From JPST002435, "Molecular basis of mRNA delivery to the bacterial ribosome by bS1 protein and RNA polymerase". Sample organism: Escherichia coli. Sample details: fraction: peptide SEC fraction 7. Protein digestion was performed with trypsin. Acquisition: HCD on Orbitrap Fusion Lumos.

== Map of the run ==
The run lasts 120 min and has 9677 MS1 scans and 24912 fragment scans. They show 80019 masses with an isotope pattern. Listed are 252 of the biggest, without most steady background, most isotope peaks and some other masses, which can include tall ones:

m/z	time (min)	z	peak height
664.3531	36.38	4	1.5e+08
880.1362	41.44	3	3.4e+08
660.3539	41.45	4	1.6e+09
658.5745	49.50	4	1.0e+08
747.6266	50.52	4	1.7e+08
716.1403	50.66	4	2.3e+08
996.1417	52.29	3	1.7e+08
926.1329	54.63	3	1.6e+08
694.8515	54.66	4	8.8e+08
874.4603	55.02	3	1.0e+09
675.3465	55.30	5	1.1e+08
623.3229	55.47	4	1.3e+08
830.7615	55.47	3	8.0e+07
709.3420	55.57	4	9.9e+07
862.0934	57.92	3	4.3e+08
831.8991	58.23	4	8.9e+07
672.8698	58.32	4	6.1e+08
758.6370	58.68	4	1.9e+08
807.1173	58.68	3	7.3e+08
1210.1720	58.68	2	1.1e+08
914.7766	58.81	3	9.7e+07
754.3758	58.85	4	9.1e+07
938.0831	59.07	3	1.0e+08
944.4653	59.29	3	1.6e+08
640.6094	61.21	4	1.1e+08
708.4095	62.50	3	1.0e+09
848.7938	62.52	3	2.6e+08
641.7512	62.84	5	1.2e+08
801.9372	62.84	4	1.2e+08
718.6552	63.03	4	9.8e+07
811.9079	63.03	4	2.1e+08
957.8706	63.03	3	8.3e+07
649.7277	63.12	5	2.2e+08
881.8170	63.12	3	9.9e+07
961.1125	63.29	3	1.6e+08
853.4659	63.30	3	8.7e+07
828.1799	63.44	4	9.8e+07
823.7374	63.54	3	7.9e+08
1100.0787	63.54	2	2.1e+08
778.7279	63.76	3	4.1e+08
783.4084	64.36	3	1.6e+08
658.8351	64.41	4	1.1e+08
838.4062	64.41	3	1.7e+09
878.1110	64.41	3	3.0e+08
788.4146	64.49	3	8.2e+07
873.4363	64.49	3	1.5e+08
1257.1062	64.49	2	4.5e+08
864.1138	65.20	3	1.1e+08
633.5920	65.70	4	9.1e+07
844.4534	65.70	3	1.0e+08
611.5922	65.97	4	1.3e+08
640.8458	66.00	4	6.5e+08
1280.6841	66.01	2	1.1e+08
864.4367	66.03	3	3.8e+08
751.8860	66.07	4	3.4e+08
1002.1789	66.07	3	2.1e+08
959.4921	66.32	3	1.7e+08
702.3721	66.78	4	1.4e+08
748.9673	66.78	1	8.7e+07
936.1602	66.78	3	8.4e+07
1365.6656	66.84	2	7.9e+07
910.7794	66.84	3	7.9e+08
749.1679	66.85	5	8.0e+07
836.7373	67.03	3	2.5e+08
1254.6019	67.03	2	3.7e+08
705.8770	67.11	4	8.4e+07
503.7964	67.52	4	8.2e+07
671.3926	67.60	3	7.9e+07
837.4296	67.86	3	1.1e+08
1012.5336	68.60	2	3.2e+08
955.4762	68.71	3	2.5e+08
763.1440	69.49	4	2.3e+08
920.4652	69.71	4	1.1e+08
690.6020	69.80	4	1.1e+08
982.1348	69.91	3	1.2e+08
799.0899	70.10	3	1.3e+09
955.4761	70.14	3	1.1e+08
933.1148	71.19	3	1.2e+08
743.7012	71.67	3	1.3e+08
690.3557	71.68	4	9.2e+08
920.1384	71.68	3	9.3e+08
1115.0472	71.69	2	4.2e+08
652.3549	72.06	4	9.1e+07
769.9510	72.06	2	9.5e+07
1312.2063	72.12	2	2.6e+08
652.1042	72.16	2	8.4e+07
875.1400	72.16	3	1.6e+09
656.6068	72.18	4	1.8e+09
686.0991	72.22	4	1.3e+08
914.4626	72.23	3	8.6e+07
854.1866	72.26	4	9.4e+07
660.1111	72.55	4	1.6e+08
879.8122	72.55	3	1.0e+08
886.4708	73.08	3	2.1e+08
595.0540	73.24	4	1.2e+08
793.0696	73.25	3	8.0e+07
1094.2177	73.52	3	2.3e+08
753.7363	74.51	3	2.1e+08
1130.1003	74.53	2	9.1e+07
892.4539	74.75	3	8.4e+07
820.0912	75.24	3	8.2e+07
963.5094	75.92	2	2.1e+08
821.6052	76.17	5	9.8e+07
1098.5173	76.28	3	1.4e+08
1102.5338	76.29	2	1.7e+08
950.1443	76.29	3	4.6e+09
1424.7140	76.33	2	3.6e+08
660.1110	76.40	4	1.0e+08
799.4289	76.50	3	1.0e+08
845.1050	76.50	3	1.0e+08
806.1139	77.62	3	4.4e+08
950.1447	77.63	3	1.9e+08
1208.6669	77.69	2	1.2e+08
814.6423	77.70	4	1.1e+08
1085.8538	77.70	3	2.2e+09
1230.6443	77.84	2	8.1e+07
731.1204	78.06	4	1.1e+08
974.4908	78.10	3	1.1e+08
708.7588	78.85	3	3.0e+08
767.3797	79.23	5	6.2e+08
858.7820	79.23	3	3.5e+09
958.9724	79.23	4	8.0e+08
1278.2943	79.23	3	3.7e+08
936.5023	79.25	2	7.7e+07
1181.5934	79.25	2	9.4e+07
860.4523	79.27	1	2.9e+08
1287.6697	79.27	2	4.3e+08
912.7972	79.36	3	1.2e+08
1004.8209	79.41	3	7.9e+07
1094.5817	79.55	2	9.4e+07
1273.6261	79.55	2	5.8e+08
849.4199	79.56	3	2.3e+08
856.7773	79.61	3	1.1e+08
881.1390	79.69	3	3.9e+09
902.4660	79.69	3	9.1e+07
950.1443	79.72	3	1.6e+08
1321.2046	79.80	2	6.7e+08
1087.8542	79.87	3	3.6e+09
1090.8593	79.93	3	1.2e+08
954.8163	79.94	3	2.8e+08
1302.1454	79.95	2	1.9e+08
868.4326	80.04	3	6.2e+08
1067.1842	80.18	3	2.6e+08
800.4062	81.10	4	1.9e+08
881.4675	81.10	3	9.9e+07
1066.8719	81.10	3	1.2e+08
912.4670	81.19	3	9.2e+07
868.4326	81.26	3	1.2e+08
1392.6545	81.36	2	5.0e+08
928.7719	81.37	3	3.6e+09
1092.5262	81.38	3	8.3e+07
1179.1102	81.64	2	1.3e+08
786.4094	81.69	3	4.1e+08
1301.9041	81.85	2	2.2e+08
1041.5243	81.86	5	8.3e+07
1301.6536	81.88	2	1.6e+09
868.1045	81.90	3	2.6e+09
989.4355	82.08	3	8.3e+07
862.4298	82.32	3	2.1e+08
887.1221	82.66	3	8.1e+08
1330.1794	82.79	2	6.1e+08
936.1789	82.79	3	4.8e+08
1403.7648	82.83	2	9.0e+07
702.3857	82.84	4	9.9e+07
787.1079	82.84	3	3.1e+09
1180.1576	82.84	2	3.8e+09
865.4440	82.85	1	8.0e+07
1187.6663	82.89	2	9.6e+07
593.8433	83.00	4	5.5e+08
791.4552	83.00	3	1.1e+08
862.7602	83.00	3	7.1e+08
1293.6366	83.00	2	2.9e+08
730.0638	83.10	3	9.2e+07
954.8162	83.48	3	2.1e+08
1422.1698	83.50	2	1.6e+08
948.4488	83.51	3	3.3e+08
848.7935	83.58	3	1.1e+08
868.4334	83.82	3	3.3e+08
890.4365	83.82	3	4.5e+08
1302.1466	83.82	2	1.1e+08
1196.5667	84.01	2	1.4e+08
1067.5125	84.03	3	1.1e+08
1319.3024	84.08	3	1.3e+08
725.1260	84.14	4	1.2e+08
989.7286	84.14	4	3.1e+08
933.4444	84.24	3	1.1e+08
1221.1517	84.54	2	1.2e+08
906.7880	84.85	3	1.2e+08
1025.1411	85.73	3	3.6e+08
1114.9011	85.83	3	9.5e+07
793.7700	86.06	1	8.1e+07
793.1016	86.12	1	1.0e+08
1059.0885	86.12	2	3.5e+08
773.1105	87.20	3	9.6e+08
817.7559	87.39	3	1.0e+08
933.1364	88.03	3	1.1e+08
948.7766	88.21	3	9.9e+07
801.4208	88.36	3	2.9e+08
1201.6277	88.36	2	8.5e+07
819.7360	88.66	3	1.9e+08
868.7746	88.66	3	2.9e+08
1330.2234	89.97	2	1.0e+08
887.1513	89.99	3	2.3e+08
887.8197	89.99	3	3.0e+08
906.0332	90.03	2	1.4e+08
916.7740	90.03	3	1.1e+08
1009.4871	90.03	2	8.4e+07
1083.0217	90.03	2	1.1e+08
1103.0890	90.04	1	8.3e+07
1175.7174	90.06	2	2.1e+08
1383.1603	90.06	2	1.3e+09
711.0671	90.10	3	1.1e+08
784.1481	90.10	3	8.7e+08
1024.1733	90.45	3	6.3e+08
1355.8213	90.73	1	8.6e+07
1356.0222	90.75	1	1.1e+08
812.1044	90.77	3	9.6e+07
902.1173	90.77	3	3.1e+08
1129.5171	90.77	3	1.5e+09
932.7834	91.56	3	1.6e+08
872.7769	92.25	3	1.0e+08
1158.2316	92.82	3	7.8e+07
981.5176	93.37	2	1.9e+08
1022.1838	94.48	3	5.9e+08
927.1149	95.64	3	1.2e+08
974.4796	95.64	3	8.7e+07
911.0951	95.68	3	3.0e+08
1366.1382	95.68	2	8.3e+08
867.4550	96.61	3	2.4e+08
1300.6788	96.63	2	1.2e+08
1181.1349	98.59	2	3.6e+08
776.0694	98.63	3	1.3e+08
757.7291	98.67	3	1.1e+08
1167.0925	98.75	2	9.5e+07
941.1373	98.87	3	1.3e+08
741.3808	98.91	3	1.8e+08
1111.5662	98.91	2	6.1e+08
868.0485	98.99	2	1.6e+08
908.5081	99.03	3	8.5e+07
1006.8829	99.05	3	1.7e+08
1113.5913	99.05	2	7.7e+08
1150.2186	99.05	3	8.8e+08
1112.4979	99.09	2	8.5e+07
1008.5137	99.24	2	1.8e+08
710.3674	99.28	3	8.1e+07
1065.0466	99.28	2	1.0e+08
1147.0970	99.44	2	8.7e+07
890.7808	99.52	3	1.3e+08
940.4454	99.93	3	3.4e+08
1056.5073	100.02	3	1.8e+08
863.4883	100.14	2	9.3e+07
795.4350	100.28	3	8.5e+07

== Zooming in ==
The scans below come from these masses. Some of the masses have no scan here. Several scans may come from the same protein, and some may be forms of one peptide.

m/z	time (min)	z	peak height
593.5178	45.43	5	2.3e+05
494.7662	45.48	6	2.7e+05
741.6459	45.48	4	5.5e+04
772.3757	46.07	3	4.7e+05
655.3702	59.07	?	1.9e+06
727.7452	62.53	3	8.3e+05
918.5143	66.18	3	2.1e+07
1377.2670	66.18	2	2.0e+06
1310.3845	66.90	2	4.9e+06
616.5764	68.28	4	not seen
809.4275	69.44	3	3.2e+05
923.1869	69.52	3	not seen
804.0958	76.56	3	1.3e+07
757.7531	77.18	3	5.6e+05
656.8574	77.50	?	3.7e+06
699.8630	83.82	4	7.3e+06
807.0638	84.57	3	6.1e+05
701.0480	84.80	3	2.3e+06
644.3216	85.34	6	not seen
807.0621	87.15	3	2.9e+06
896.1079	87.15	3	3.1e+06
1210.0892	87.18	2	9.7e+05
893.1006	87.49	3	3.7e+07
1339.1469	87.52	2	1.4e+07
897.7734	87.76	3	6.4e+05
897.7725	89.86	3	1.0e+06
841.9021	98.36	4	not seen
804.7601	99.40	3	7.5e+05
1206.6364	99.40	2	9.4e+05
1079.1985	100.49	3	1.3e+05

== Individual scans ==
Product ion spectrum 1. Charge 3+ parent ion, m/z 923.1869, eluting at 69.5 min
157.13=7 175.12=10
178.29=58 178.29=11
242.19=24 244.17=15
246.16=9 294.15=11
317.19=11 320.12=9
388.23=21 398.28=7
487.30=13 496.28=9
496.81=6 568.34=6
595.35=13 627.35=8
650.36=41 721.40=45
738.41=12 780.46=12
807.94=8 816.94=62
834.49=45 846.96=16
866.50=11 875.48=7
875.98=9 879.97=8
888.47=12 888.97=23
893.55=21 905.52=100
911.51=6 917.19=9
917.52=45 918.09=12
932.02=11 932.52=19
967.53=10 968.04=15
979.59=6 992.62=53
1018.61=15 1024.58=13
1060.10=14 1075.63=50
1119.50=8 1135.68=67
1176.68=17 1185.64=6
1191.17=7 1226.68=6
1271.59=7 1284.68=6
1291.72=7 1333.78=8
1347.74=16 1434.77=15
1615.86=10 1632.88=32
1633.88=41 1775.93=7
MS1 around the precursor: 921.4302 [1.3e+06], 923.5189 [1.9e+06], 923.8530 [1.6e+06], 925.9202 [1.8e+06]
Proposed peptides: {"GVLKPGVELVE(me)PTSGNTGIALAYVAAAR": 0.90}
Peak annotations:
ion	m/z
y1	175.12
y2	246.16
y3	317.19
y4	388.23
y5	487.30
y6	650.36
y7	721.40
y8	834.49
y9	905.52
y10	1018.61
y11	1075.63
y12	1176.68
y14	1347.74
y15	1434.77
y17	1632.88
y17(2+)	816.94
y18	1775.93
y18(2+)	888.47
y24(2+)	1185.64
b4	398.28
b8	780.46
b9	893.55
b10	992.62
b10(2+)	496.81
b11	1135.68
b11(2+)	568.34
b13	1333.78
b17(2+)	846.96
b18(2+)	875.48
b19(2+)	932.02
b20(2+)	967.53
y17-17	1615.86
y17-18(2+)	807.94
a3	242.19
precursor-18(3+)	917.19
precursor-17(3+)	917.52
internal PGVEL	496.28
internal PGVELV	595.35
b18(2+) iso1	875.98
y18(2+) iso1	888.97
b19(2+) iso1	932.52
b20(2+) iso1	968.04
y17 iso1	1633.88

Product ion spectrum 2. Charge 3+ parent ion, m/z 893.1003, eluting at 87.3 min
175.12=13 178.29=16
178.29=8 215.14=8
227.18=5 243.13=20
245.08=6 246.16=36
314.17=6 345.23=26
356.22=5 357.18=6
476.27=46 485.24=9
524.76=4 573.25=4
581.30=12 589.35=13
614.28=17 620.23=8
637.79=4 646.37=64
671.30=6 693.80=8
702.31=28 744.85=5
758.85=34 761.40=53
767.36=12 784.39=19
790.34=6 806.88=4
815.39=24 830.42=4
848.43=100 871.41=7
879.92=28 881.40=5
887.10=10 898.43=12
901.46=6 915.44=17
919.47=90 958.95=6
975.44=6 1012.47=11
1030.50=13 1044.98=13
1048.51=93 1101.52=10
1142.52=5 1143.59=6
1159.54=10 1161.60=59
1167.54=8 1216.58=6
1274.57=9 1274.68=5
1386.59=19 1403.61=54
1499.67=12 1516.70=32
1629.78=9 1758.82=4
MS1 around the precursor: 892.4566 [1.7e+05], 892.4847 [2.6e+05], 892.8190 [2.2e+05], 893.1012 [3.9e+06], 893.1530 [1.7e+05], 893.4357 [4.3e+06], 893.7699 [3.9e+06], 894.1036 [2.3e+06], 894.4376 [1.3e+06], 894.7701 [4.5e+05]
Proposed peptides: {"IENQEGLNNFDEILEASDGIMVAR": 0.99}
Peak annotations:
ion	m/z
y1	175.12
y2	246.16
y3	345.23
y4	476.27
y5	589.35
y6	646.37
y7	761.40
y8	848.43
y9	919.47
y10	1048.51
y10(2+)	524.76
y11	1161.60
y11(2+)	581.30
y12	1274.68
b2	243.13
b3	357.18
b4	485.24
b5	614.28
b6	671.30
b7	784.39
b8	898.43
b9	1012.47
b10	1159.54
b11	1274.57
b12	1403.61
b13	1516.70
b14	1629.78
b15	1758.82
y8-18	830.42
y9-18	901.46
y10-18	1030.50
y11-18	1143.59
b7-17	767.36
b8-17	881.40
b10-17	1142.52
b12-17	1386.59
b13-17	1499.67
a2	215.14
precursor-18(3+)	887.10
internal IL	227.18
internal DE	245.08
internal LEA	314.17
internal EIL	356.22

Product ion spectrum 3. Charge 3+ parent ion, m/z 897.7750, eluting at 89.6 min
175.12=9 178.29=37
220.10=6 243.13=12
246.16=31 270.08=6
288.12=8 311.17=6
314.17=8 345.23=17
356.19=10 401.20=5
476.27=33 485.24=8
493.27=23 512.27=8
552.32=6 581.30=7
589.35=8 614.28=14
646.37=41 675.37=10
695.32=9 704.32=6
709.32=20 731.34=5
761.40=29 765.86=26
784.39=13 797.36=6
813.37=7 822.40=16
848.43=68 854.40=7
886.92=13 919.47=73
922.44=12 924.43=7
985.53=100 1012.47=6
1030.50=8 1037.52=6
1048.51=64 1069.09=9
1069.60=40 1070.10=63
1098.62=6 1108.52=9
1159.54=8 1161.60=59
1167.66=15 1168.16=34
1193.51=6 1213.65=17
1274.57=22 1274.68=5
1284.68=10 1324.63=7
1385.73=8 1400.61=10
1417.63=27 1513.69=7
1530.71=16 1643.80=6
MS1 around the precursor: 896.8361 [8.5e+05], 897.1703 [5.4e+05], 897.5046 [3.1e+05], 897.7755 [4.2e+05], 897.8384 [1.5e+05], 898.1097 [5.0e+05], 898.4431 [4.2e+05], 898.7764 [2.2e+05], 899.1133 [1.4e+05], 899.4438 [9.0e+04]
Relative to scan 2, this peptide measures about 14.02 Da heavier. Shared peaks include scan 2's y6, y7, y8, y9, y10, y11, y11(2+) and y12. Shifted by that mass: scan 2's b12 to 1417.63, b13 to 1530.71, b14 to 1643.80.
Proposed peptides: {"IENQEGLNNFDE(me)ILEASDGIMVAR": 0.85, "IENQEGLNNFD(me)EILEASDGIMVAR": 0.05}
Too few site-determining ions to place the modification firmly.
Peak annotations for the first candidate:
ion	m/z
y1	175.12
y2	246.16
y3	345.23
y4	476.27
y5	589.35
y6	646.37
y7	761.40
y8	848.43
y9	919.47
y10	1048.51
y11	1161.60
y11(2+)	581.30
y12	1274.68
b2	243.13
b4	485.24
b5	614.28
b7	784.39
b9	1012.47
b10	1159.54
b11	1274.57
b12	1417.63
b13	1530.71
b14	1643.80
y10-18	1030.50
b12-17	1400.61
b13-17	1513.69
internal EAS	288.12
internal LEA	314.17
internal LEAS	401.20

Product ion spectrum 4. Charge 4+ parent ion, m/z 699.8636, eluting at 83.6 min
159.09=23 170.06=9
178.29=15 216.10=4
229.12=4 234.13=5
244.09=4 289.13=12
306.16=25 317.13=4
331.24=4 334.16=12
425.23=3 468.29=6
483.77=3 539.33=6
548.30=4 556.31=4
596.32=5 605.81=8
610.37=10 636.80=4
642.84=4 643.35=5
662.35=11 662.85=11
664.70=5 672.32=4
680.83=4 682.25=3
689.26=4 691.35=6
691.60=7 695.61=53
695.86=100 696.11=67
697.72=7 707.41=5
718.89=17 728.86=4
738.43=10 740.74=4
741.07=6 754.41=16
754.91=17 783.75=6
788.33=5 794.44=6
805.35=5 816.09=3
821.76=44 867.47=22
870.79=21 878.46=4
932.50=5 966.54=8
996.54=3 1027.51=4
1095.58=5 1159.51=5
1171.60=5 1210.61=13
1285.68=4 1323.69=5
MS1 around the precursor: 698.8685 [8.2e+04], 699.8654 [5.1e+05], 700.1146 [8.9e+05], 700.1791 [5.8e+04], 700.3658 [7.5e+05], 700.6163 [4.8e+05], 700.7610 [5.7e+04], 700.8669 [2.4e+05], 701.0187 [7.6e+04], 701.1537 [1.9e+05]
Proposed peptides: {"WFNEEVKENLALLDEVEQAAHALK": 0.99}
Peak annotations:
ion	m/z
y3	331.24
y4	468.29
y5	539.33
y6	610.37
y7	738.43
y8	867.47
y9	966.54
y9(2+)	483.77
y10	1095.58
y10(2+)	548.30
y11	1210.61
y11(2+)	605.81
y12	1323.69
y12(2+)	662.35
y13(2+)	718.89
y14(2+)	754.41
y17(2+)	932.50
y18(2+)	996.54
y18(3+)	664.70
y19(3+)	697.72
y20(3+)	740.74
y21(3+)	783.75
y22(3+)	821.76
y23(3+)	870.79
b2	334.16
b6	805.35
b11(2+)	680.83
y8-18(2+)	425.23
b5-17	689.26
b6-17	788.33
b9-17	1159.51
b10-17(2+)	636.80
b11-17(2+)	672.32
b12-17(2+)	728.86
a2	306.16
precursor-17(4+)	695.61
internal NE-28	216.10
internal EV	229.12
internal NE	244.09
Imm-W	159.09
y12(2+) iso1	662.85
precursor-17(4+) iso1	695.86
precursor-17(4+) iso2	696.11
y20(3+) iso1	741.07
y14(2+) iso1	754.91

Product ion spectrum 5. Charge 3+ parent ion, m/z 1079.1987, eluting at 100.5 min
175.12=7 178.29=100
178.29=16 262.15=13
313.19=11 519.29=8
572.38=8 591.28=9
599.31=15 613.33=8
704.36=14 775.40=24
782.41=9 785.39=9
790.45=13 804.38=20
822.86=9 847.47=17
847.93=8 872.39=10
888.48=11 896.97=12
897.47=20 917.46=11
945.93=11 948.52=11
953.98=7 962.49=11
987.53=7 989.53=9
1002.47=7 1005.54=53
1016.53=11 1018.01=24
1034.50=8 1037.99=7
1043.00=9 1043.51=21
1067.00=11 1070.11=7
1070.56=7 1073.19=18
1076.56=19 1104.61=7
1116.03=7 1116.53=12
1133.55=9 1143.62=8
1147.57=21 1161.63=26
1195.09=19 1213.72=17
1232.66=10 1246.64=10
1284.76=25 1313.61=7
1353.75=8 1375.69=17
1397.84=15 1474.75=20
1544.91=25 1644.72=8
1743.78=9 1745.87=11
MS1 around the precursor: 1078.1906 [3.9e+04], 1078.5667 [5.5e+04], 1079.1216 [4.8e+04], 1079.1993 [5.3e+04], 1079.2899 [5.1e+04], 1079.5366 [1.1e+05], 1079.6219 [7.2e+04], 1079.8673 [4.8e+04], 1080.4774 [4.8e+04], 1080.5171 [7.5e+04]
Proposed peptides: {"TTGPEIWEDTDGQVDVFIAGVGTGGTLTGVSR": 0.90}
Peak annotations:
ion	m/z
y1	175.12
y2	262.15
y5	519.29
y8	790.45
y9	847.47
y10	948.52
y11	1005.54
y12	1104.61
y13	1161.63
y14	1232.66
y27(2+)	1375.69
b6	599.31
b7	785.39
b15	1644.72
b16	1743.78
y11-18	987.53
y13-18	1143.62
precursor-18(3+)	1073.19

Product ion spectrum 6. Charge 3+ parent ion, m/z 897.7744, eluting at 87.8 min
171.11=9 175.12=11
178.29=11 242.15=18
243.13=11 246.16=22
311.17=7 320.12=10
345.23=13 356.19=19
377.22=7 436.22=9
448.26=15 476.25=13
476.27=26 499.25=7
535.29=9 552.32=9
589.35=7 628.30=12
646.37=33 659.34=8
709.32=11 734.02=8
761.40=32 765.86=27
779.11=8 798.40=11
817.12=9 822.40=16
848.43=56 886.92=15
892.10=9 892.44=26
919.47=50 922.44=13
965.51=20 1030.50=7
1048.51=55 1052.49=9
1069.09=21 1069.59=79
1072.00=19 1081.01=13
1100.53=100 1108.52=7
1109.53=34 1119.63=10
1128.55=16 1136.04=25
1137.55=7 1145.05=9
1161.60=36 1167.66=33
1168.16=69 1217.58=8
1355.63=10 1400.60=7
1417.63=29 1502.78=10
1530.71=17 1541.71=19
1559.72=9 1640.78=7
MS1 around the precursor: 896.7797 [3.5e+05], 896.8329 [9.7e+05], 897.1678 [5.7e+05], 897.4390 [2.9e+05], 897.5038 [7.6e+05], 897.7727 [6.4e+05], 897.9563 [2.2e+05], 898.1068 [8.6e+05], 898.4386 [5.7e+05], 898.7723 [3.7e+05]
Proposed peptides: {"IE(me)NQEGLNNFDEILEASDGIMVAR": 0.35, "IENQE(me)GLNNFDEILEASDGIMVAR": 0.30, "something unlisted": 0.35}
Too few site-determining ions to place the modification firmly.
Peak annotations for the first candidate:
ion	m/z
y1	175.12
y2	246.16
y3	345.23
y4	476.27
y5	589.35
y6	646.37
y7	761.40
y8	848.43
y9	919.47
y10	1048.51
y11	1161.60
b4	499.25
b5	628.30
b7	798.40
b12	1417.63
b13	1530.71
y10-18	1030.50
b12-17	1400.60
precursor-17(3+)	892.10
precursor-17(3+) iso1	892.44

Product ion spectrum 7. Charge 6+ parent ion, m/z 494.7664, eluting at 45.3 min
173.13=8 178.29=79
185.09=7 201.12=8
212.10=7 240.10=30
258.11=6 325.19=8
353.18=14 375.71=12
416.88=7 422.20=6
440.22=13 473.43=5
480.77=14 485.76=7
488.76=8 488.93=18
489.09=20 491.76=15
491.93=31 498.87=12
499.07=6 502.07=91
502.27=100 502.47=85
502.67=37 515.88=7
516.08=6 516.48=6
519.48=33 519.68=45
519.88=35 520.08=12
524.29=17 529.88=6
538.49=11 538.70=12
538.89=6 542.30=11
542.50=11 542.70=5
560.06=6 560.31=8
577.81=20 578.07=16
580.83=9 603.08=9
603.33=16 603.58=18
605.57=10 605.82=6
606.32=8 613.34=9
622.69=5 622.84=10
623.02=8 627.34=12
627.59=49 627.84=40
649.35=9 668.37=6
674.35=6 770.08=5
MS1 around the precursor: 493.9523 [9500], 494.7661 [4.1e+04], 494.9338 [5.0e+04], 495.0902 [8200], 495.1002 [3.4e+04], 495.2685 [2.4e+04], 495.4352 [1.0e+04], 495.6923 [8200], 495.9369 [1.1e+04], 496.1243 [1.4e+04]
Proposed peptides: {"EQLSPTAAYHLVHEQVISPLHSHLTR": 0.90}
Peak annotations:
ion	m/z
y5	613.34
y6(2+)	375.71
y8(2+)	480.77
y9(2+)	524.29
y10(2+)	580.83
y16(3+)	622.69
y17(3+)	668.37
y20(3+)	770.08
b2	258.11
b2-18	240.10
b3-18	353.18
b4-18	440.22
precursor-18(6+)	491.76
precursor-17(6+)	491.93
y16(3+) iso1	623.02

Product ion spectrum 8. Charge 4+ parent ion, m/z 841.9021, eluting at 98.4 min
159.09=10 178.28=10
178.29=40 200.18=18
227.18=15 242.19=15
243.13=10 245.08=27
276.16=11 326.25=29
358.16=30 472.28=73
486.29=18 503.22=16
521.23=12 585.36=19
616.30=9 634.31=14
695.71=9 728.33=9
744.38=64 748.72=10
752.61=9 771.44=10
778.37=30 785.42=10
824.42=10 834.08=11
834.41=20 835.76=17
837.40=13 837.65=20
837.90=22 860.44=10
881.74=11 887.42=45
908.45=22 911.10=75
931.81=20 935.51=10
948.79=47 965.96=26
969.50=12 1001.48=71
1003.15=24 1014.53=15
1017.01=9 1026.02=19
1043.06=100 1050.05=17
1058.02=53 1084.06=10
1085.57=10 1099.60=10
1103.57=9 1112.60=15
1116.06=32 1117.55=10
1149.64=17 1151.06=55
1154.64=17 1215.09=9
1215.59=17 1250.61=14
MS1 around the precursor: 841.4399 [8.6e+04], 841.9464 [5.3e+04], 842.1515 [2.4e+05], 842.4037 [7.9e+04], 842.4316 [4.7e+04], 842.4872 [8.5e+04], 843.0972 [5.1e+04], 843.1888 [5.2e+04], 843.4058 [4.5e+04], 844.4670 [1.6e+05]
Proposed peptides: {"EDLYLAC(cam)AQWIADFIGEQFRPHAEEAER": 0.90}
Peak annotations:
ion	m/z
y13(2+)	778.37
y15(2+)	908.45
y16(2+)	965.96
y17(2+)	1001.48
y18(2+)	1058.02
y19(2+)	1151.06
y20(2+)	1215.09
y21(2+)	1250.61
y21(3+)	834.08
y22(3+)	887.42
y23(3+)	911.10
y24(3+)	948.79
y25(3+)	1003.15
y25(4+)	752.61
b2	245.08
b3	358.16
b4	521.23
b5	634.31
b4-18	503.22
b5-18	616.30
precursor-18(4+)	837.40
precursor-17(4+)	837.65
Imm-W	159.09
y21(3+) iso1	834.41
precursor-17(4+) iso1	837.90
y20(2+) iso1	1215.59

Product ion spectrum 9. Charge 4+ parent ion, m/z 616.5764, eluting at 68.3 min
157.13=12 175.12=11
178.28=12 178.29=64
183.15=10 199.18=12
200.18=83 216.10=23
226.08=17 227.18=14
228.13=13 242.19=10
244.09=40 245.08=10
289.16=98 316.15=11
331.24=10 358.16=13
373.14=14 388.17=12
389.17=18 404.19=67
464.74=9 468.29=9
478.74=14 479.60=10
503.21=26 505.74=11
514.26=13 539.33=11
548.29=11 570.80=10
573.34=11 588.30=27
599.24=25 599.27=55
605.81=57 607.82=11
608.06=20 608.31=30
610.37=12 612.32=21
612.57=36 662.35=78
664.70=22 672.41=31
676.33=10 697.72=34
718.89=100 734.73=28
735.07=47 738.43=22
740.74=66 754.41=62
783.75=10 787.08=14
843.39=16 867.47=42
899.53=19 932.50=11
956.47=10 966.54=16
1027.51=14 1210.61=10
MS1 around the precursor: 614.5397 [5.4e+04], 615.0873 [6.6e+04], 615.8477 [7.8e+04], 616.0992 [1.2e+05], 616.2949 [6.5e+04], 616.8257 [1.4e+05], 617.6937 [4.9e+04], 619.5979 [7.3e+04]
Against scan 4, this peptide measures about 333.15 Da lighter. Shared peaks include that scan's y12(2+), y13(2+), y14(2+), y17(2+), y18(3+), y19(3+), y20(3+) and y21(3+). Shifted by that mass, divided by the ion's charge: that scan's b11(2+) to 514.26 (b9(2+) here).
Proposed peptides: {"NEEVKENLALLDEVEQAAHALK": 0.99}
Peak annotations:
ion	m/z
y3	331.24
y4	468.29
y5	539.33
y6	610.37
y7	738.43
y8	867.47
y9	966.54
y10(2+)	548.29
y11	1210.61
y11(2+)	605.81
y12(2+)	662.35
y13(2+)	718.89
y13(3+)	479.60
y14(2+)	754.41
y17(2+)	932.50
y18(3+)	664.70
y19(3+)	697.72
y20(3+)	740.74
y21(3+)	783.75
b2	244.09
b3	373.14
b7	843.39
b8	956.47
b8(2+)	478.74
b9	1027.51
b9(2+)	514.26
b10(2+)	570.80
y2-18	242.19
b2-18	226.08
b9-17(2+)	505.74
a2	216.10
precursor-17(4+)	612.32
internal LL-28	199.18
internal LL	227.18
internal NL	228.13
internal DE	245.08
internal EEV	358.16
precursor-17(4+) iso1	612.57

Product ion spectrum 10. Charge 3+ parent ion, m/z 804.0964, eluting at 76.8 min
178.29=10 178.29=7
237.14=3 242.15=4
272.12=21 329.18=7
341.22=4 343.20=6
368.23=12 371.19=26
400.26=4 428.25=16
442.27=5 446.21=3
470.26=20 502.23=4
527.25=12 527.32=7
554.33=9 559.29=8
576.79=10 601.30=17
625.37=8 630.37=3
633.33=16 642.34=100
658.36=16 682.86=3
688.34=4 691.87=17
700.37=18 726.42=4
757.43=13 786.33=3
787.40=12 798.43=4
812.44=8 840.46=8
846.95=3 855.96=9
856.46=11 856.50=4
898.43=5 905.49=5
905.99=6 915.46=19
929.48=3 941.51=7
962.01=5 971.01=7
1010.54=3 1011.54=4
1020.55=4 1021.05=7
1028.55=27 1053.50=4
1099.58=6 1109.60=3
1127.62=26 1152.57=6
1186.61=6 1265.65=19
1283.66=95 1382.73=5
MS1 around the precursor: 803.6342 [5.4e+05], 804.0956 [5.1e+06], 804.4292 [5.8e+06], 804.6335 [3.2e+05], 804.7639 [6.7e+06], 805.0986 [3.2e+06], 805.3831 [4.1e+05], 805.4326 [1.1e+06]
Proposed peptides: {"GDVVVMVSGALVPSGTTNTASVHVL": 0.99}
Peak annotations:
ion	m/z
y3	368.23
y5	554.33
y6	625.37
y7	726.42
y8	840.46
y9	941.51
y11	1099.58
y12	1186.61
y13	1283.66
y13(2+)	642.34
y14	1382.73
y14(2+)	691.87
y17(2+)	812.44
y18(2+)	855.96
y19(2+)	905.49
y20(2+)	971.01
y21(2+)	1020.55
b3	272.12
b4	371.19
b5	470.26
b6	601.30
b7	700.37
b8	787.40
b10	915.46
b11	1028.55
b12	1127.62
y13-18	1265.65
y13-18(2+)	633.33
y14-18(2+)	682.86
y18-18(2+)	846.95
y20-18(2+)	962.01
y21-18(2+)	1011.54
b11-18	1010.54
b12-18	1109.60
a4	343.20
a5	442.27
internal VH	237.14
internal GAL	242.15
internal SGAL	329.18
internal GALV	341.22
y18(2+) iso1	856.46
y19(2+) iso1	905.99
y21(2+) iso1	1021.05

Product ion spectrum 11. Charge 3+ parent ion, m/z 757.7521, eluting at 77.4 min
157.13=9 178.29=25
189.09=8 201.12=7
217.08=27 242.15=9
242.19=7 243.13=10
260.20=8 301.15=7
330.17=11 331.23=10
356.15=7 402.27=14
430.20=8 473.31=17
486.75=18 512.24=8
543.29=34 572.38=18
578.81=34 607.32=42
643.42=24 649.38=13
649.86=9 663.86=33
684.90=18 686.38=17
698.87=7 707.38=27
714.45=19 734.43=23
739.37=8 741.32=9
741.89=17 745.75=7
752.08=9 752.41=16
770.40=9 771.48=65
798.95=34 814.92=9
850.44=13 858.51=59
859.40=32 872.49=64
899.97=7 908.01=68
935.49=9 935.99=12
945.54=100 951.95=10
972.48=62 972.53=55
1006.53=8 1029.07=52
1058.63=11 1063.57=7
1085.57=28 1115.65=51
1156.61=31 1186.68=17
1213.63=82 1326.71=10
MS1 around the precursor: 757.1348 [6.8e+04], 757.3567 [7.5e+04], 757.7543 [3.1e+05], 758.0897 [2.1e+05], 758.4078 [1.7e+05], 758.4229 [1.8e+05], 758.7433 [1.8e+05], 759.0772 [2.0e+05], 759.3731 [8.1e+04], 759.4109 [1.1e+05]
Proposed peptides: {"RLMEEE(me)GILAGISSGAAVAAALK": 0.30, "RLME(me)EEGILAGISSGAAVAAALK": 0.20, "RLMEE(me)EGILAGISSGAAVAAALK": 0.20, "R(me)LMEEEGILAGISSGAAVAAALK": 0.10}
Too few site-determining ions to place the modification firmly.
Peak annotations for the first candidate:
ion	m/z
y2	260.20
y3	331.23
y4	402.27
y5	473.31
y6	572.38
y7	643.42
y8	714.45
y9	771.48
y10	858.51
y11	945.54
y12	1058.63
y13	1115.65
y14	1186.68
b3(2+)	201.12
b5(2+)	330.17
b7	859.40
b7(2+)	430.20
b8	972.48
b8(2+)	486.75
b9	1085.57
b9(2+)	543.29
b10	1156.61
b10(2+)	578.81
b11	1213.63
b11(2+)	607.32
b12	1326.71
b12(2+)	663.86
b13(2+)	707.38
b16(2+)	814.92
b17(2+)	850.44
b18(2+)	899.97
b19(2+)	935.49
b21(2+)	1006.53
y2-18	242.19
b14-18(2+)	741.89
b15-18(2+)	770.40
precursor-17(3+)	752.08
internal LAG	242.15
b19(2+) iso1	935.99

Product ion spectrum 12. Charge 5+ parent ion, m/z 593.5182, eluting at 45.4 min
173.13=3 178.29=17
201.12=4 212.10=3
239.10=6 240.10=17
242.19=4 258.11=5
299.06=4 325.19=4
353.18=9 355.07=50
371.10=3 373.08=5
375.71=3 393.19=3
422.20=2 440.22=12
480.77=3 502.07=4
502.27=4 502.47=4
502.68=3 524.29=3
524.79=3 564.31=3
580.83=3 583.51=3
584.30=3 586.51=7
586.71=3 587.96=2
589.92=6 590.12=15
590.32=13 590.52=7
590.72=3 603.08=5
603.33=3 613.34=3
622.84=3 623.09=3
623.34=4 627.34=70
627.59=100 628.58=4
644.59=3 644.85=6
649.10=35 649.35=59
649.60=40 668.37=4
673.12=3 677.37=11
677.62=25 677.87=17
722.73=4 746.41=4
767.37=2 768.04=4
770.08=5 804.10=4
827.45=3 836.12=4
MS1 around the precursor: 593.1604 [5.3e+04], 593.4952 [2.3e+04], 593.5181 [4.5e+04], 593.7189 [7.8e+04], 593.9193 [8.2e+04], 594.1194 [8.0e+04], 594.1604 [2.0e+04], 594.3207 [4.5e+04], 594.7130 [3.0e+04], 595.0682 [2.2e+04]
Same neutral mass as scan 7, in a different charge state and at about the same time. The peaks in common include scan 7's b2, y5, y6(2+), y8(2+), y9(2+), y10(2+), y17(3+) and y20(3+).
Proposed peptides: {"EQLSPTAAYHLVHEQVISPLHSHLTR": 0.90}
Peak annotations:
ion	m/z
y5	613.34
y6(2+)	375.71
y8(2+)	480.77
y9(2+)	524.29
y10(2+)	580.83
y14(2+)	827.45
y17(3+)	668.37
y18(3+)	722.73
y19(3+)	746.41
y20(3+)	770.08
y22(3+)	836.12
b2	258.11
b2-18	240.10
b3-18	353.18
b4-18	440.22
precursor-18(5+)	589.92
precursor-17(5+)	590.12
y9(2+) iso1	524.79
precursor-17(5+) iso1	590.32
precursor-17(5+) iso2	590.52
precursor-17(5+) iso3	590.72

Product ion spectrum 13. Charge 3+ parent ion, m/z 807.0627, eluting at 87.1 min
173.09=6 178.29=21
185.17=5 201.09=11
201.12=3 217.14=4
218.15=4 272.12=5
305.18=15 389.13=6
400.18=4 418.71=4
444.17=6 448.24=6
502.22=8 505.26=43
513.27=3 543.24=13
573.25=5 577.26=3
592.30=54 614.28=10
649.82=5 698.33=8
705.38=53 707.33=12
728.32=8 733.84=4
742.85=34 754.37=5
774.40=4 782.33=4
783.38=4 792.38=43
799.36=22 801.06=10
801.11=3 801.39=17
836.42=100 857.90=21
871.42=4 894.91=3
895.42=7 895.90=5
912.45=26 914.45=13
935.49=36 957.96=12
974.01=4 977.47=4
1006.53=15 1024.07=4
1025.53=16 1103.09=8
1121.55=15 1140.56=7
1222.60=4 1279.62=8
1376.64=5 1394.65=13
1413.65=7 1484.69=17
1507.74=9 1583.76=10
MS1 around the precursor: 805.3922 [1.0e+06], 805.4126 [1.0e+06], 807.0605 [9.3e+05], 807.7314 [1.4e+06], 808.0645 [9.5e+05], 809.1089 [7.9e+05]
Proposed peptides: {"AEAGDVANAILDGTDAVMLSGE(me)SAK": 0.90}
Peak annotations:
ion	m/z
y2	218.15
y3	305.18
y4	448.24
y5	505.26
y6	592.30
y7	705.38
y8	836.42
y8(2+)	418.71
y9	935.49
y10	1006.53
y11	1121.55
y12	1222.60
y13	1279.62
y14	1394.65
y15	1507.74
y15(2+)	754.37
y24(3+)	783.38
b2	201.09
b3	272.12
b5	444.17
b6	543.24
b7	614.28
b8	728.32
b9	799.36
b10	912.45
b11	1025.53
b12	1140.56
b15	1413.65
b16	1484.69
b17	1583.76
y2-17	201.12
y14-18	1376.64
b9-17	782.33
b10-17	895.42
a2	173.09
precursor-18(3+)	801.06
precursor-17(3+)	801.39
internal DGTD	389.13
internal DVAN	400.18

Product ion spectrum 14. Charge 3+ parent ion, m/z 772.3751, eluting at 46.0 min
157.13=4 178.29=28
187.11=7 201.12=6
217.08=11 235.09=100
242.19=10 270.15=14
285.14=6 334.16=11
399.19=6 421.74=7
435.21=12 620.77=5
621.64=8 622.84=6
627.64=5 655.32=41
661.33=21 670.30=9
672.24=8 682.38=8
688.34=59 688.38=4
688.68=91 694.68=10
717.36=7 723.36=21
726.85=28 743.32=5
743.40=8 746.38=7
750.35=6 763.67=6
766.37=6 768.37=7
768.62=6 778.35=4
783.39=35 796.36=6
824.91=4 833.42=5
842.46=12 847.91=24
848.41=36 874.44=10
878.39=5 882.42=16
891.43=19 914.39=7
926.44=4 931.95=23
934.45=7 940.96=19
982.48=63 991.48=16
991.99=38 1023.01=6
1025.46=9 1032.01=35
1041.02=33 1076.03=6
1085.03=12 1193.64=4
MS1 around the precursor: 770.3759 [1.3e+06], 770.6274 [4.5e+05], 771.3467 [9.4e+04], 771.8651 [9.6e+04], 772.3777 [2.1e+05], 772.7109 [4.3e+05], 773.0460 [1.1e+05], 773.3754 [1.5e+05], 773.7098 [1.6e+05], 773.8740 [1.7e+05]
Proposed peptides: {"SGM(ox)HQDVPKEDVIIESVTVSE": 0.99}
Peak annotations:
ion	m/z
y2	235.09
y3	334.16
y4	435.21
y7	750.35
b6	672.24
b11(2+)	620.77
b12(2+)	670.30
b13(2+)	726.85
b14(2+)	783.39
b15(2+)	847.91
b16(2+)	891.43
b17(2+)	940.96
b18(2+)	991.48
b19(2+)	1041.02
y2-18	217.08
b16-18(2+)	882.42
b17-18(2+)	931.95
b18-18(2+)	982.48
b19-18(2+)	1032.01
b20-17(2+)	1076.03
precursor-18(3+)	766.37
internal SV	187.11
internal VT	201.12
internal PKEDVI	682.38
b15(2+) iso1	848.41
b18(2+) iso1	991.99

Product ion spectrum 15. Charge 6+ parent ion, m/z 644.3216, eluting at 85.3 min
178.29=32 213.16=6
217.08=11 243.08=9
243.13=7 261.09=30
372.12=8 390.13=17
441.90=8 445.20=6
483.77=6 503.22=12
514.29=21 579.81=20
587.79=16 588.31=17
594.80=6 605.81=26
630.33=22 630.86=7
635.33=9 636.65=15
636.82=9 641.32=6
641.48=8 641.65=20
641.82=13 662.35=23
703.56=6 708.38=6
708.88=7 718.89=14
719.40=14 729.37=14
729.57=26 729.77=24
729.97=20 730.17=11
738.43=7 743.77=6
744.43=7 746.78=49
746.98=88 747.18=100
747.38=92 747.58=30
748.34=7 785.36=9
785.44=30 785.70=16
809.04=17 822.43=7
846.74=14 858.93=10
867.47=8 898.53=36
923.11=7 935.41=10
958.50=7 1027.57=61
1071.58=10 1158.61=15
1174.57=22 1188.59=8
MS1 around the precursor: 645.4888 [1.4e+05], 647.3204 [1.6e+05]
Relative to scan 4, this peptide measures about 1064.46 Da heavier. Recurring here: scan 4's y7, y8, y9(2+), y11(2+), y12(2+) and y13(2+).
Proposed peptides: {"MSMGHEVVGHWFNEEVKENLALLDEVEQAAHALK": 0.60, "something unlisted": 0.40}
Peak annotations:
ion	m/z
y7	738.43
y8	867.47
y9(2+)	483.77
y11(2+)	605.81
y12(2+)	662.35
y12(3+)	441.90
y13(2+)	718.89
b16(2+)	935.41
b20(3+)	785.36
b21(3+)	809.04
b22(3+)	846.74
precursor-18(6+)	641.32
precursor-17(6+)	641.48
precursor-17(6+) iso1	641.65
precursor-17(6+) iso2	641.82
y13(2+) iso1	719.40
b20(3+) iso1	785.70

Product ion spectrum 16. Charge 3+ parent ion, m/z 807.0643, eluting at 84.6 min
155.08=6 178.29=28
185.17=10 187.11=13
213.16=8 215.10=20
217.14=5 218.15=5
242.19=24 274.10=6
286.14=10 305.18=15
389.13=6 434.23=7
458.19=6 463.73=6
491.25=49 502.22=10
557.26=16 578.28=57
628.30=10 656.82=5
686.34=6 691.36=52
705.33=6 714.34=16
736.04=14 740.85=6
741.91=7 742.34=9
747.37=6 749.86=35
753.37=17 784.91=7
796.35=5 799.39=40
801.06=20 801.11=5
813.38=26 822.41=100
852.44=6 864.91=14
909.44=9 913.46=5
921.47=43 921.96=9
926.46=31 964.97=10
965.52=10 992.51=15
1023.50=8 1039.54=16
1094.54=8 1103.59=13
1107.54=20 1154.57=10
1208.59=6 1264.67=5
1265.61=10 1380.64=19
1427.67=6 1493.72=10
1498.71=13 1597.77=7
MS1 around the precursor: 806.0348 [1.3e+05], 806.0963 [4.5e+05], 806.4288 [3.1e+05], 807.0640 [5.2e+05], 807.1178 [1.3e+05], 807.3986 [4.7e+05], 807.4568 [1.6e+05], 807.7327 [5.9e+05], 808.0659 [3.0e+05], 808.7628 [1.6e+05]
Proposed peptides: {"AE(me)AGDVANAILDGTDAVMLSGESAK": 0.90}
Peak annotations:
ion	m/z
y2	218.15
y3	305.18
y4	434.23
y5	491.25
y6	578.28
y7	691.36
y8	822.41
y9	921.47
y10	992.51
y11	1107.54
y12	1208.59
y13	1265.61
y14	1380.64
y15	1493.72
y15(2+)	747.37
b2	215.10
b3	286.14
b5	458.19
b6	557.26
b7	628.30
b8	742.34
b9	813.38
b10	926.46
b11	1039.54
b12	1154.57
b15	1427.67
b16	1498.71
b17	1597.77
y23-17(2+)	1094.54
b9-17	796.35
b10-17	909.44
a2	187.11
a8	714.34
precursor-18(3+)	801.06
internal DGT	274.10
internal DGTD	389.13

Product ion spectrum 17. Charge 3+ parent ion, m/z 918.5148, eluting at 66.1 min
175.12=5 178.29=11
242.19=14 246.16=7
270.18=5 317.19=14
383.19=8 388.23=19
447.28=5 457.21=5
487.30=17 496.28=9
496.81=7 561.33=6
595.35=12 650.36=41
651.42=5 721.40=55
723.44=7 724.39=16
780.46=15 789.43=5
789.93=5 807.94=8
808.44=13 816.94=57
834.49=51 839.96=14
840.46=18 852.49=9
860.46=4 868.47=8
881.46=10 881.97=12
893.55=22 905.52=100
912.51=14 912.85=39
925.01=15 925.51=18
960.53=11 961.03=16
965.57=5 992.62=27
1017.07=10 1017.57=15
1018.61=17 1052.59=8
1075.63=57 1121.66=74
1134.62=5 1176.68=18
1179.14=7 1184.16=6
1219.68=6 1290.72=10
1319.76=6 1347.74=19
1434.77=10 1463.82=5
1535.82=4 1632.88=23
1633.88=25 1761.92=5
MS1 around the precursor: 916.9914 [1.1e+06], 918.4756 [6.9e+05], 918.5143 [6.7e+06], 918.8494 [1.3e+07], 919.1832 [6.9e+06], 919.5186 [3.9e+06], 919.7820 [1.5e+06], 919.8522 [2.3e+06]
Compared with scan 1, the neutral mass is about 14.02 Da lighter. The peaks in common include that scan's y9, y10, y11, y12, y14, y15, y17 and y17(2+). Moved by the same mass, divided by the ion's charge: that scan's b11 to 1121.66, b11(2+) to 561.33, b13 to 1319.76, b17(2+) to 839.96, b18(2+) to 868.47.
Proposed peptides: {"GVLKPGVELVEPTSGNTGIALAYVAAAR": 0.99}
Peak annotations:
ion	m/z
y1	175.12
y2	246.16
y3	317.19
y4	388.23
y5	487.30
y6	650.36
y7	721.40
y8	834.49
y9	905.52
y10	1018.61
y11	1075.63
y12	1176.68
y13	1290.72
y14	1347.74
y15	1434.77
y16	1535.82
y17	1632.88
y17(2+)	816.94
y18	1761.92
y18(2+)	881.46
b3	270.18
b7	651.42
b8	780.46
b9	893.55
b9(2+)	447.28
b10	992.62
b10(2+)	496.81
b11	1121.66
b11(2+)	561.33
b13	1319.76
b15	1463.82
b16(2+)	789.43
b17(2+)	839.96
b18(2+)	868.47
b19(2+)	925.01
b20(2+)	960.53
b21(2+)	1017.07
b22(2+)	1052.59
y17-18(2+)	807.94
y17-17(2+)	808.44
a3	242.19
precursor-18(3+)	912.51
precursor-17(3+)	912.85
internal PGVE	383.19
internal PTSGN	457.21
internal PGVEL	496.28
internal PGVELV	595.35
b16(2+) iso1	789.93
b17(2+) iso1	840.46
y18(2+) iso1	881.97
b19(2+) iso1	925.51
b20(2+) iso1	961.03
b21(2+) iso1	1017.57
y17 iso1	1633.88

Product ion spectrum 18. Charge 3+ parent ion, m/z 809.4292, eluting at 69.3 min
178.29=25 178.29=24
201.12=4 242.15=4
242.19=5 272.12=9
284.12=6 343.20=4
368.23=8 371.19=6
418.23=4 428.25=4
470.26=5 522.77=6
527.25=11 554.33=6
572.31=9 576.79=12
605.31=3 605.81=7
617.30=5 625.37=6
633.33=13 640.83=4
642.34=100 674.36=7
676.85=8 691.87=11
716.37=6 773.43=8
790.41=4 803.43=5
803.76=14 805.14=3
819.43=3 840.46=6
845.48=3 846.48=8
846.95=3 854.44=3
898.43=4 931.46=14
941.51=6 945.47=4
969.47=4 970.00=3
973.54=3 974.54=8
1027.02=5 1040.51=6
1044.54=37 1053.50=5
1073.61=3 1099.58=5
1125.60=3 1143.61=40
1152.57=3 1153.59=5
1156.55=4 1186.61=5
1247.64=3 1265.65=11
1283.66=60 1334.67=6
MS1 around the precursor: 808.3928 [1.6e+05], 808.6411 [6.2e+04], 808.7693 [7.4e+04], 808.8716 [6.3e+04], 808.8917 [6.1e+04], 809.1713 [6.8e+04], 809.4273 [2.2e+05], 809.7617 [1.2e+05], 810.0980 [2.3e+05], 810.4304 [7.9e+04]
Against scan 10, the neutral mass is about 16.00 Da heavier. Recurring here: that scan's y6, y8, y9, y11, y12, y13, y13(2+) and y14(2+). Shifted by that mass: that scan's b6 to 617.30, b7 to 716.37, b10 to 931.46, b11 to 1044.54, b12 to 1143.61.
Proposed peptides: {"GDVVVM(ox)VSGALVPSGTTNTASVHVL": 0.99}
Peak annotations:
ion	m/z
y3	368.23
y5	554.33
y6	625.37
y8	840.46
y9	941.51
y11	1099.58
y12	1186.61
y13	1283.66
y13(2+)	642.34
y14(2+)	691.87
b3	272.12
b4	371.19
b5	470.26
b6	617.30
b7	716.37
b10	931.46
b11	1044.54
b12	1143.61
y13-18	1265.65
y13-18(2+)	633.33
y18-18(2+)	846.95
y20-18(2+)	970.00
b12-18	1125.60
a4	343.20
precursor-18(3+)	803.43
precursor-17(3+)	803.76
internal GAL	242.15

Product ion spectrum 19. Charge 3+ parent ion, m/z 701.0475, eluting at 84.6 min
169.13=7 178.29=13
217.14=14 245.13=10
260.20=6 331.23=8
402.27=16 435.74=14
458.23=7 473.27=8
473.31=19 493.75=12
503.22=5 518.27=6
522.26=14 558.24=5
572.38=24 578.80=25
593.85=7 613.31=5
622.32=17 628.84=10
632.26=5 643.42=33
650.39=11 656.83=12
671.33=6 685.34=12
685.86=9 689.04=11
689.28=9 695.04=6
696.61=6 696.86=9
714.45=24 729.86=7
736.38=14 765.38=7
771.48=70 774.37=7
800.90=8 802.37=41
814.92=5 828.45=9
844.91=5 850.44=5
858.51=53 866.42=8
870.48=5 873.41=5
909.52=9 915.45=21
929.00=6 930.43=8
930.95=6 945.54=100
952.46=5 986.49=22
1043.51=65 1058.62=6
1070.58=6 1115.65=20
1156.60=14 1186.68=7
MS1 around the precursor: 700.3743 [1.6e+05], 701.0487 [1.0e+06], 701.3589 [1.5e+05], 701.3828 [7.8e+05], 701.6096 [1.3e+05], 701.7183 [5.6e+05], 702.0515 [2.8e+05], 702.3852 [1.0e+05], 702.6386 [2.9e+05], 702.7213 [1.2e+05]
Proposed peptides: {"LMEEEGILAGISSGAAVAAALK": 0.99}
Peak annotations:
ion	m/z
y2	260.20
y3	331.23
y4	402.27
y5	473.31
y6	572.38
y7	643.42
y8	714.45
y9	771.48
y10	858.51
y11	945.54
y11(2+)	473.27
y12	1058.62
y13	1115.65
y14	1186.68
y14(2+)	593.85
y15(2+)	650.39
y20(2+)	929.00
b2	245.13
b4	503.22
b5	632.26
b6	689.28
b7	802.37
b8	915.45
b9	986.49
b10	1043.51
b11	1156.60
a2	217.14
a7	774.37
precursor-18(3+)	695.04

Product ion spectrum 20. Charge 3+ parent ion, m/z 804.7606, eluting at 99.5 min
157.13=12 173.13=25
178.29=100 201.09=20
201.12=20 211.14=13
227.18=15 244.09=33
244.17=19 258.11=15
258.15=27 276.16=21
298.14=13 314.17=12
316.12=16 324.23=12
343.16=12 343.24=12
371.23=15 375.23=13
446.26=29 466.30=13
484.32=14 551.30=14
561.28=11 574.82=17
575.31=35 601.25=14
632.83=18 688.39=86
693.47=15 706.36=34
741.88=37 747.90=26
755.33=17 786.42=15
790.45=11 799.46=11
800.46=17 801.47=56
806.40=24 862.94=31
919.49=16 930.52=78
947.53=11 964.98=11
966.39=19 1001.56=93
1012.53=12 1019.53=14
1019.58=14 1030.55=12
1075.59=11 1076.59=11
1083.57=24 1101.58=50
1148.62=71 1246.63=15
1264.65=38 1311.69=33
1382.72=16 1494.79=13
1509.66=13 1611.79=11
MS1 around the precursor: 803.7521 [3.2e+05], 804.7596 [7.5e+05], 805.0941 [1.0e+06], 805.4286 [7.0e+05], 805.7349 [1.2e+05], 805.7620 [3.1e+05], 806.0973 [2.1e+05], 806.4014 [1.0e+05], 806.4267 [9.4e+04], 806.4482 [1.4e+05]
Proposed peptides: {"SIGLLATSSEAAYFAEIIEAVEK": 0.99}
Peak annotations:
ion	m/z
y2	276.16
y3	375.23
y4	446.26
y5	575.31
y6	688.39
y7	801.47
y8	930.52
y9	1001.56
y10	1148.62
y10(2+)	574.82
y11	1311.69
y12	1382.72
y18(2+)	964.98
b2	201.12
b3	258.15
b4	371.23
b5	484.32
b11	1030.55
b12	1101.58
b13	1264.65
b16	1611.79
b5-18	466.30
b11-18	1012.53
b12-18	1083.57
b13-18	1246.63
a2	173.13
a4	343.24
internal EA	201.09
internal LL	227.18
internal AEI	314.17

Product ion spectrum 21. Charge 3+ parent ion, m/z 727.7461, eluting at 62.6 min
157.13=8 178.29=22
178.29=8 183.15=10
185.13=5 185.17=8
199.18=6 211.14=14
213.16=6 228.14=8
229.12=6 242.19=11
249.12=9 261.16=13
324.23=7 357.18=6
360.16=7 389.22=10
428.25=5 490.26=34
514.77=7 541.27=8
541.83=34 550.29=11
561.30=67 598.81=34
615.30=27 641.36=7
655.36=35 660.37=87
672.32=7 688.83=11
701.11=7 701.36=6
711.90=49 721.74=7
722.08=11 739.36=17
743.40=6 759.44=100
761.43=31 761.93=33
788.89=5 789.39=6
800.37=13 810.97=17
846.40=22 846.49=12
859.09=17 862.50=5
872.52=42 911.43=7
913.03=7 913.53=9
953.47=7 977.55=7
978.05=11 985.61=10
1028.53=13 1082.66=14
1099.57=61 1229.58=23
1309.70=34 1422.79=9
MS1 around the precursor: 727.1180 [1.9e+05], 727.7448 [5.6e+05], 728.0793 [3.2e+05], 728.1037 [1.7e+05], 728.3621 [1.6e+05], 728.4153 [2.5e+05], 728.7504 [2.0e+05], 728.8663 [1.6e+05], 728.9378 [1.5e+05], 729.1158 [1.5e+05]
Proposed peptides: {"GAVETAE(me)KLDAPLIVVATQGGK": 0.80, "something unlisted": 0.20}
Peak annotations:
ion	m/z
y3	261.16
y4	389.22
y5	490.26
y6	561.30
y7	660.37
y8	759.44
y9	872.52
y10	985.61
y11	1082.66
y11(2+)	541.83
y17(2+)	862.50
y18(2+)	913.03
y19(2+)	977.55
b3	228.14
b4	357.18
b7	672.32
b10	1028.53
b10(2+)	514.77
b11	1099.57
b11(2+)	550.29
b12(2+)	598.81
b13	1309.70
b13(2+)	655.36
b14	1422.79
b14(2+)	711.90
b15(2+)	761.43
b16(2+)	810.97
b17(2+)	846.49
y9-17(2+)	428.25
precursor-18(3+)	721.74
precursor-17(3+)	722.08
internal PL-28	183.15
internal IV-28	185.17
internal PL	211.14
internal IV	213.16
internal VE	229.12
internal KL	242.19
internal PLI	324.23
b15(2+) iso1	761.93
y18(2+) iso1	913.53
y19(2+) iso1	978.05

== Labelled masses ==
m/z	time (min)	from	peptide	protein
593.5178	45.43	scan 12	EQLSPTAAYHLVHEQVISPLHSHLTR	cecR
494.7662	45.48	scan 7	EQLSPTAAYHLVHEQVISPLHSHLTR	cecR
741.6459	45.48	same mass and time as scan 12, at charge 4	EQLSPTAAYHLVHEQVISPLHSHLTR	cecR
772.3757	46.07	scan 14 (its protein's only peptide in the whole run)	SGM(ox)HQDVPKEDVIIESVTVSE	ppiB (rests on one peptide)
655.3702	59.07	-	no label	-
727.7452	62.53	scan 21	GAVETAE(me)KLDAPLIVVATQGGK (uncertain)	pykF, if the peptide is right
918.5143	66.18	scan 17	GVLKPGVELVEPTSGNTGIALAYVAAAR	cysK
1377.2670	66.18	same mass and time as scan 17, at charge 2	GVLKPGVELVEPTSGNTGIALAYVAAAR	cysK
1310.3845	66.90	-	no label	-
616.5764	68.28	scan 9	NEEVKENLALLDEVEQAAHALK	yacL
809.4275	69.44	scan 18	GDVVVM(ox)VSGALVPSGTTNTASVHVL	pykF
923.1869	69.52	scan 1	GVLKPGVELVE(me)PTSGNTGIALAYVAAAR	cysK
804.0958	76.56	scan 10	GDVVVMVSGALVPSGTTNTASVHVL	pykF
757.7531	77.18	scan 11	RLMEEE(me)GILAGISSGAAVAAALK (site uncertain)	cysK
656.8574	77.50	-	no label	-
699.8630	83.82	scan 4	WFNEEVKENLALLDEVEQAAHALK	yacL
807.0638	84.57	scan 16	AE(me)AGDVANAILDGTDAVMLSGESAK	pykF
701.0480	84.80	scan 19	LMEEEGILAGISSGAAVAAALK	cysK
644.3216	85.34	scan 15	MSMGHEVVGHWFNEEVKENLALLDEVEQAAHALK (uncertain)	yacL, if the peptide is right
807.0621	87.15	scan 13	AEAGDVANAILDGTDAVMLSGE(me)SAK	pykF
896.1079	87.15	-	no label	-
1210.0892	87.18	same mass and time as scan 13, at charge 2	AEAGDVANAILDGTDAVMLSGE(me)SAK	pykF
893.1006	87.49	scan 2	IENQEGLNNFDEILEASDGIMVAR	pykF
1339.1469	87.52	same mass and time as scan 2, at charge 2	IENQEGLNNFDEILEASDGIMVAR	pykF
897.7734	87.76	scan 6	IE(me)NQEGLNNFDEILEASDGIMVAR (only a guess)	pykF, if the peptide is right
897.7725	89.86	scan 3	IENQEGLNNFDE(me)ILEASDGIMVAR (site uncertain)	pykF
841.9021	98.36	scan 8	EDLYLAC(cam)AQWIADFIGEQFRPHAEEAER	cecR
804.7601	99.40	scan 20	SIGLLATSSEAAYFAEIIEAVEK	purR
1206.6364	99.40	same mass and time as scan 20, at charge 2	SIGLLATSSEAAYFAEIIEAVEK	purR
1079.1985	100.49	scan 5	TTGPEIWEDTDGQVDVFIAGVGTGGTLTGVSR	cysK

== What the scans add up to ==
- Scans 1, 5, 11, 17 and 19: 4 peptides of Cysteine synthase A (cysK, P0ABK6). These scans cover residues 57-84, 156-187 and 261-283 of its 323 residues.
- Scans 2, 3, 10, 13, 16 and 18: 3 peptides of Pyruvate kinase I (pykF, P0AD62). These scans cover residues 221-244, 293-317 and 446-470 of its 470 residues. Scans 6 and 21 may belong here too.
- Scans 4 and 9: 2 peptides of UPF0231 protein YacL (yacL, P0A8E6). These scans cover residues 27-50 of its 120 residues. Scan 15 may belong here too.
- Scans 7, 8 and 12: 2 peptides of HTH-type transcriptional dual regulator CecR (cecR, P0ACU0). These scans cover residues 56-83 and 125-150 of its 223 residues.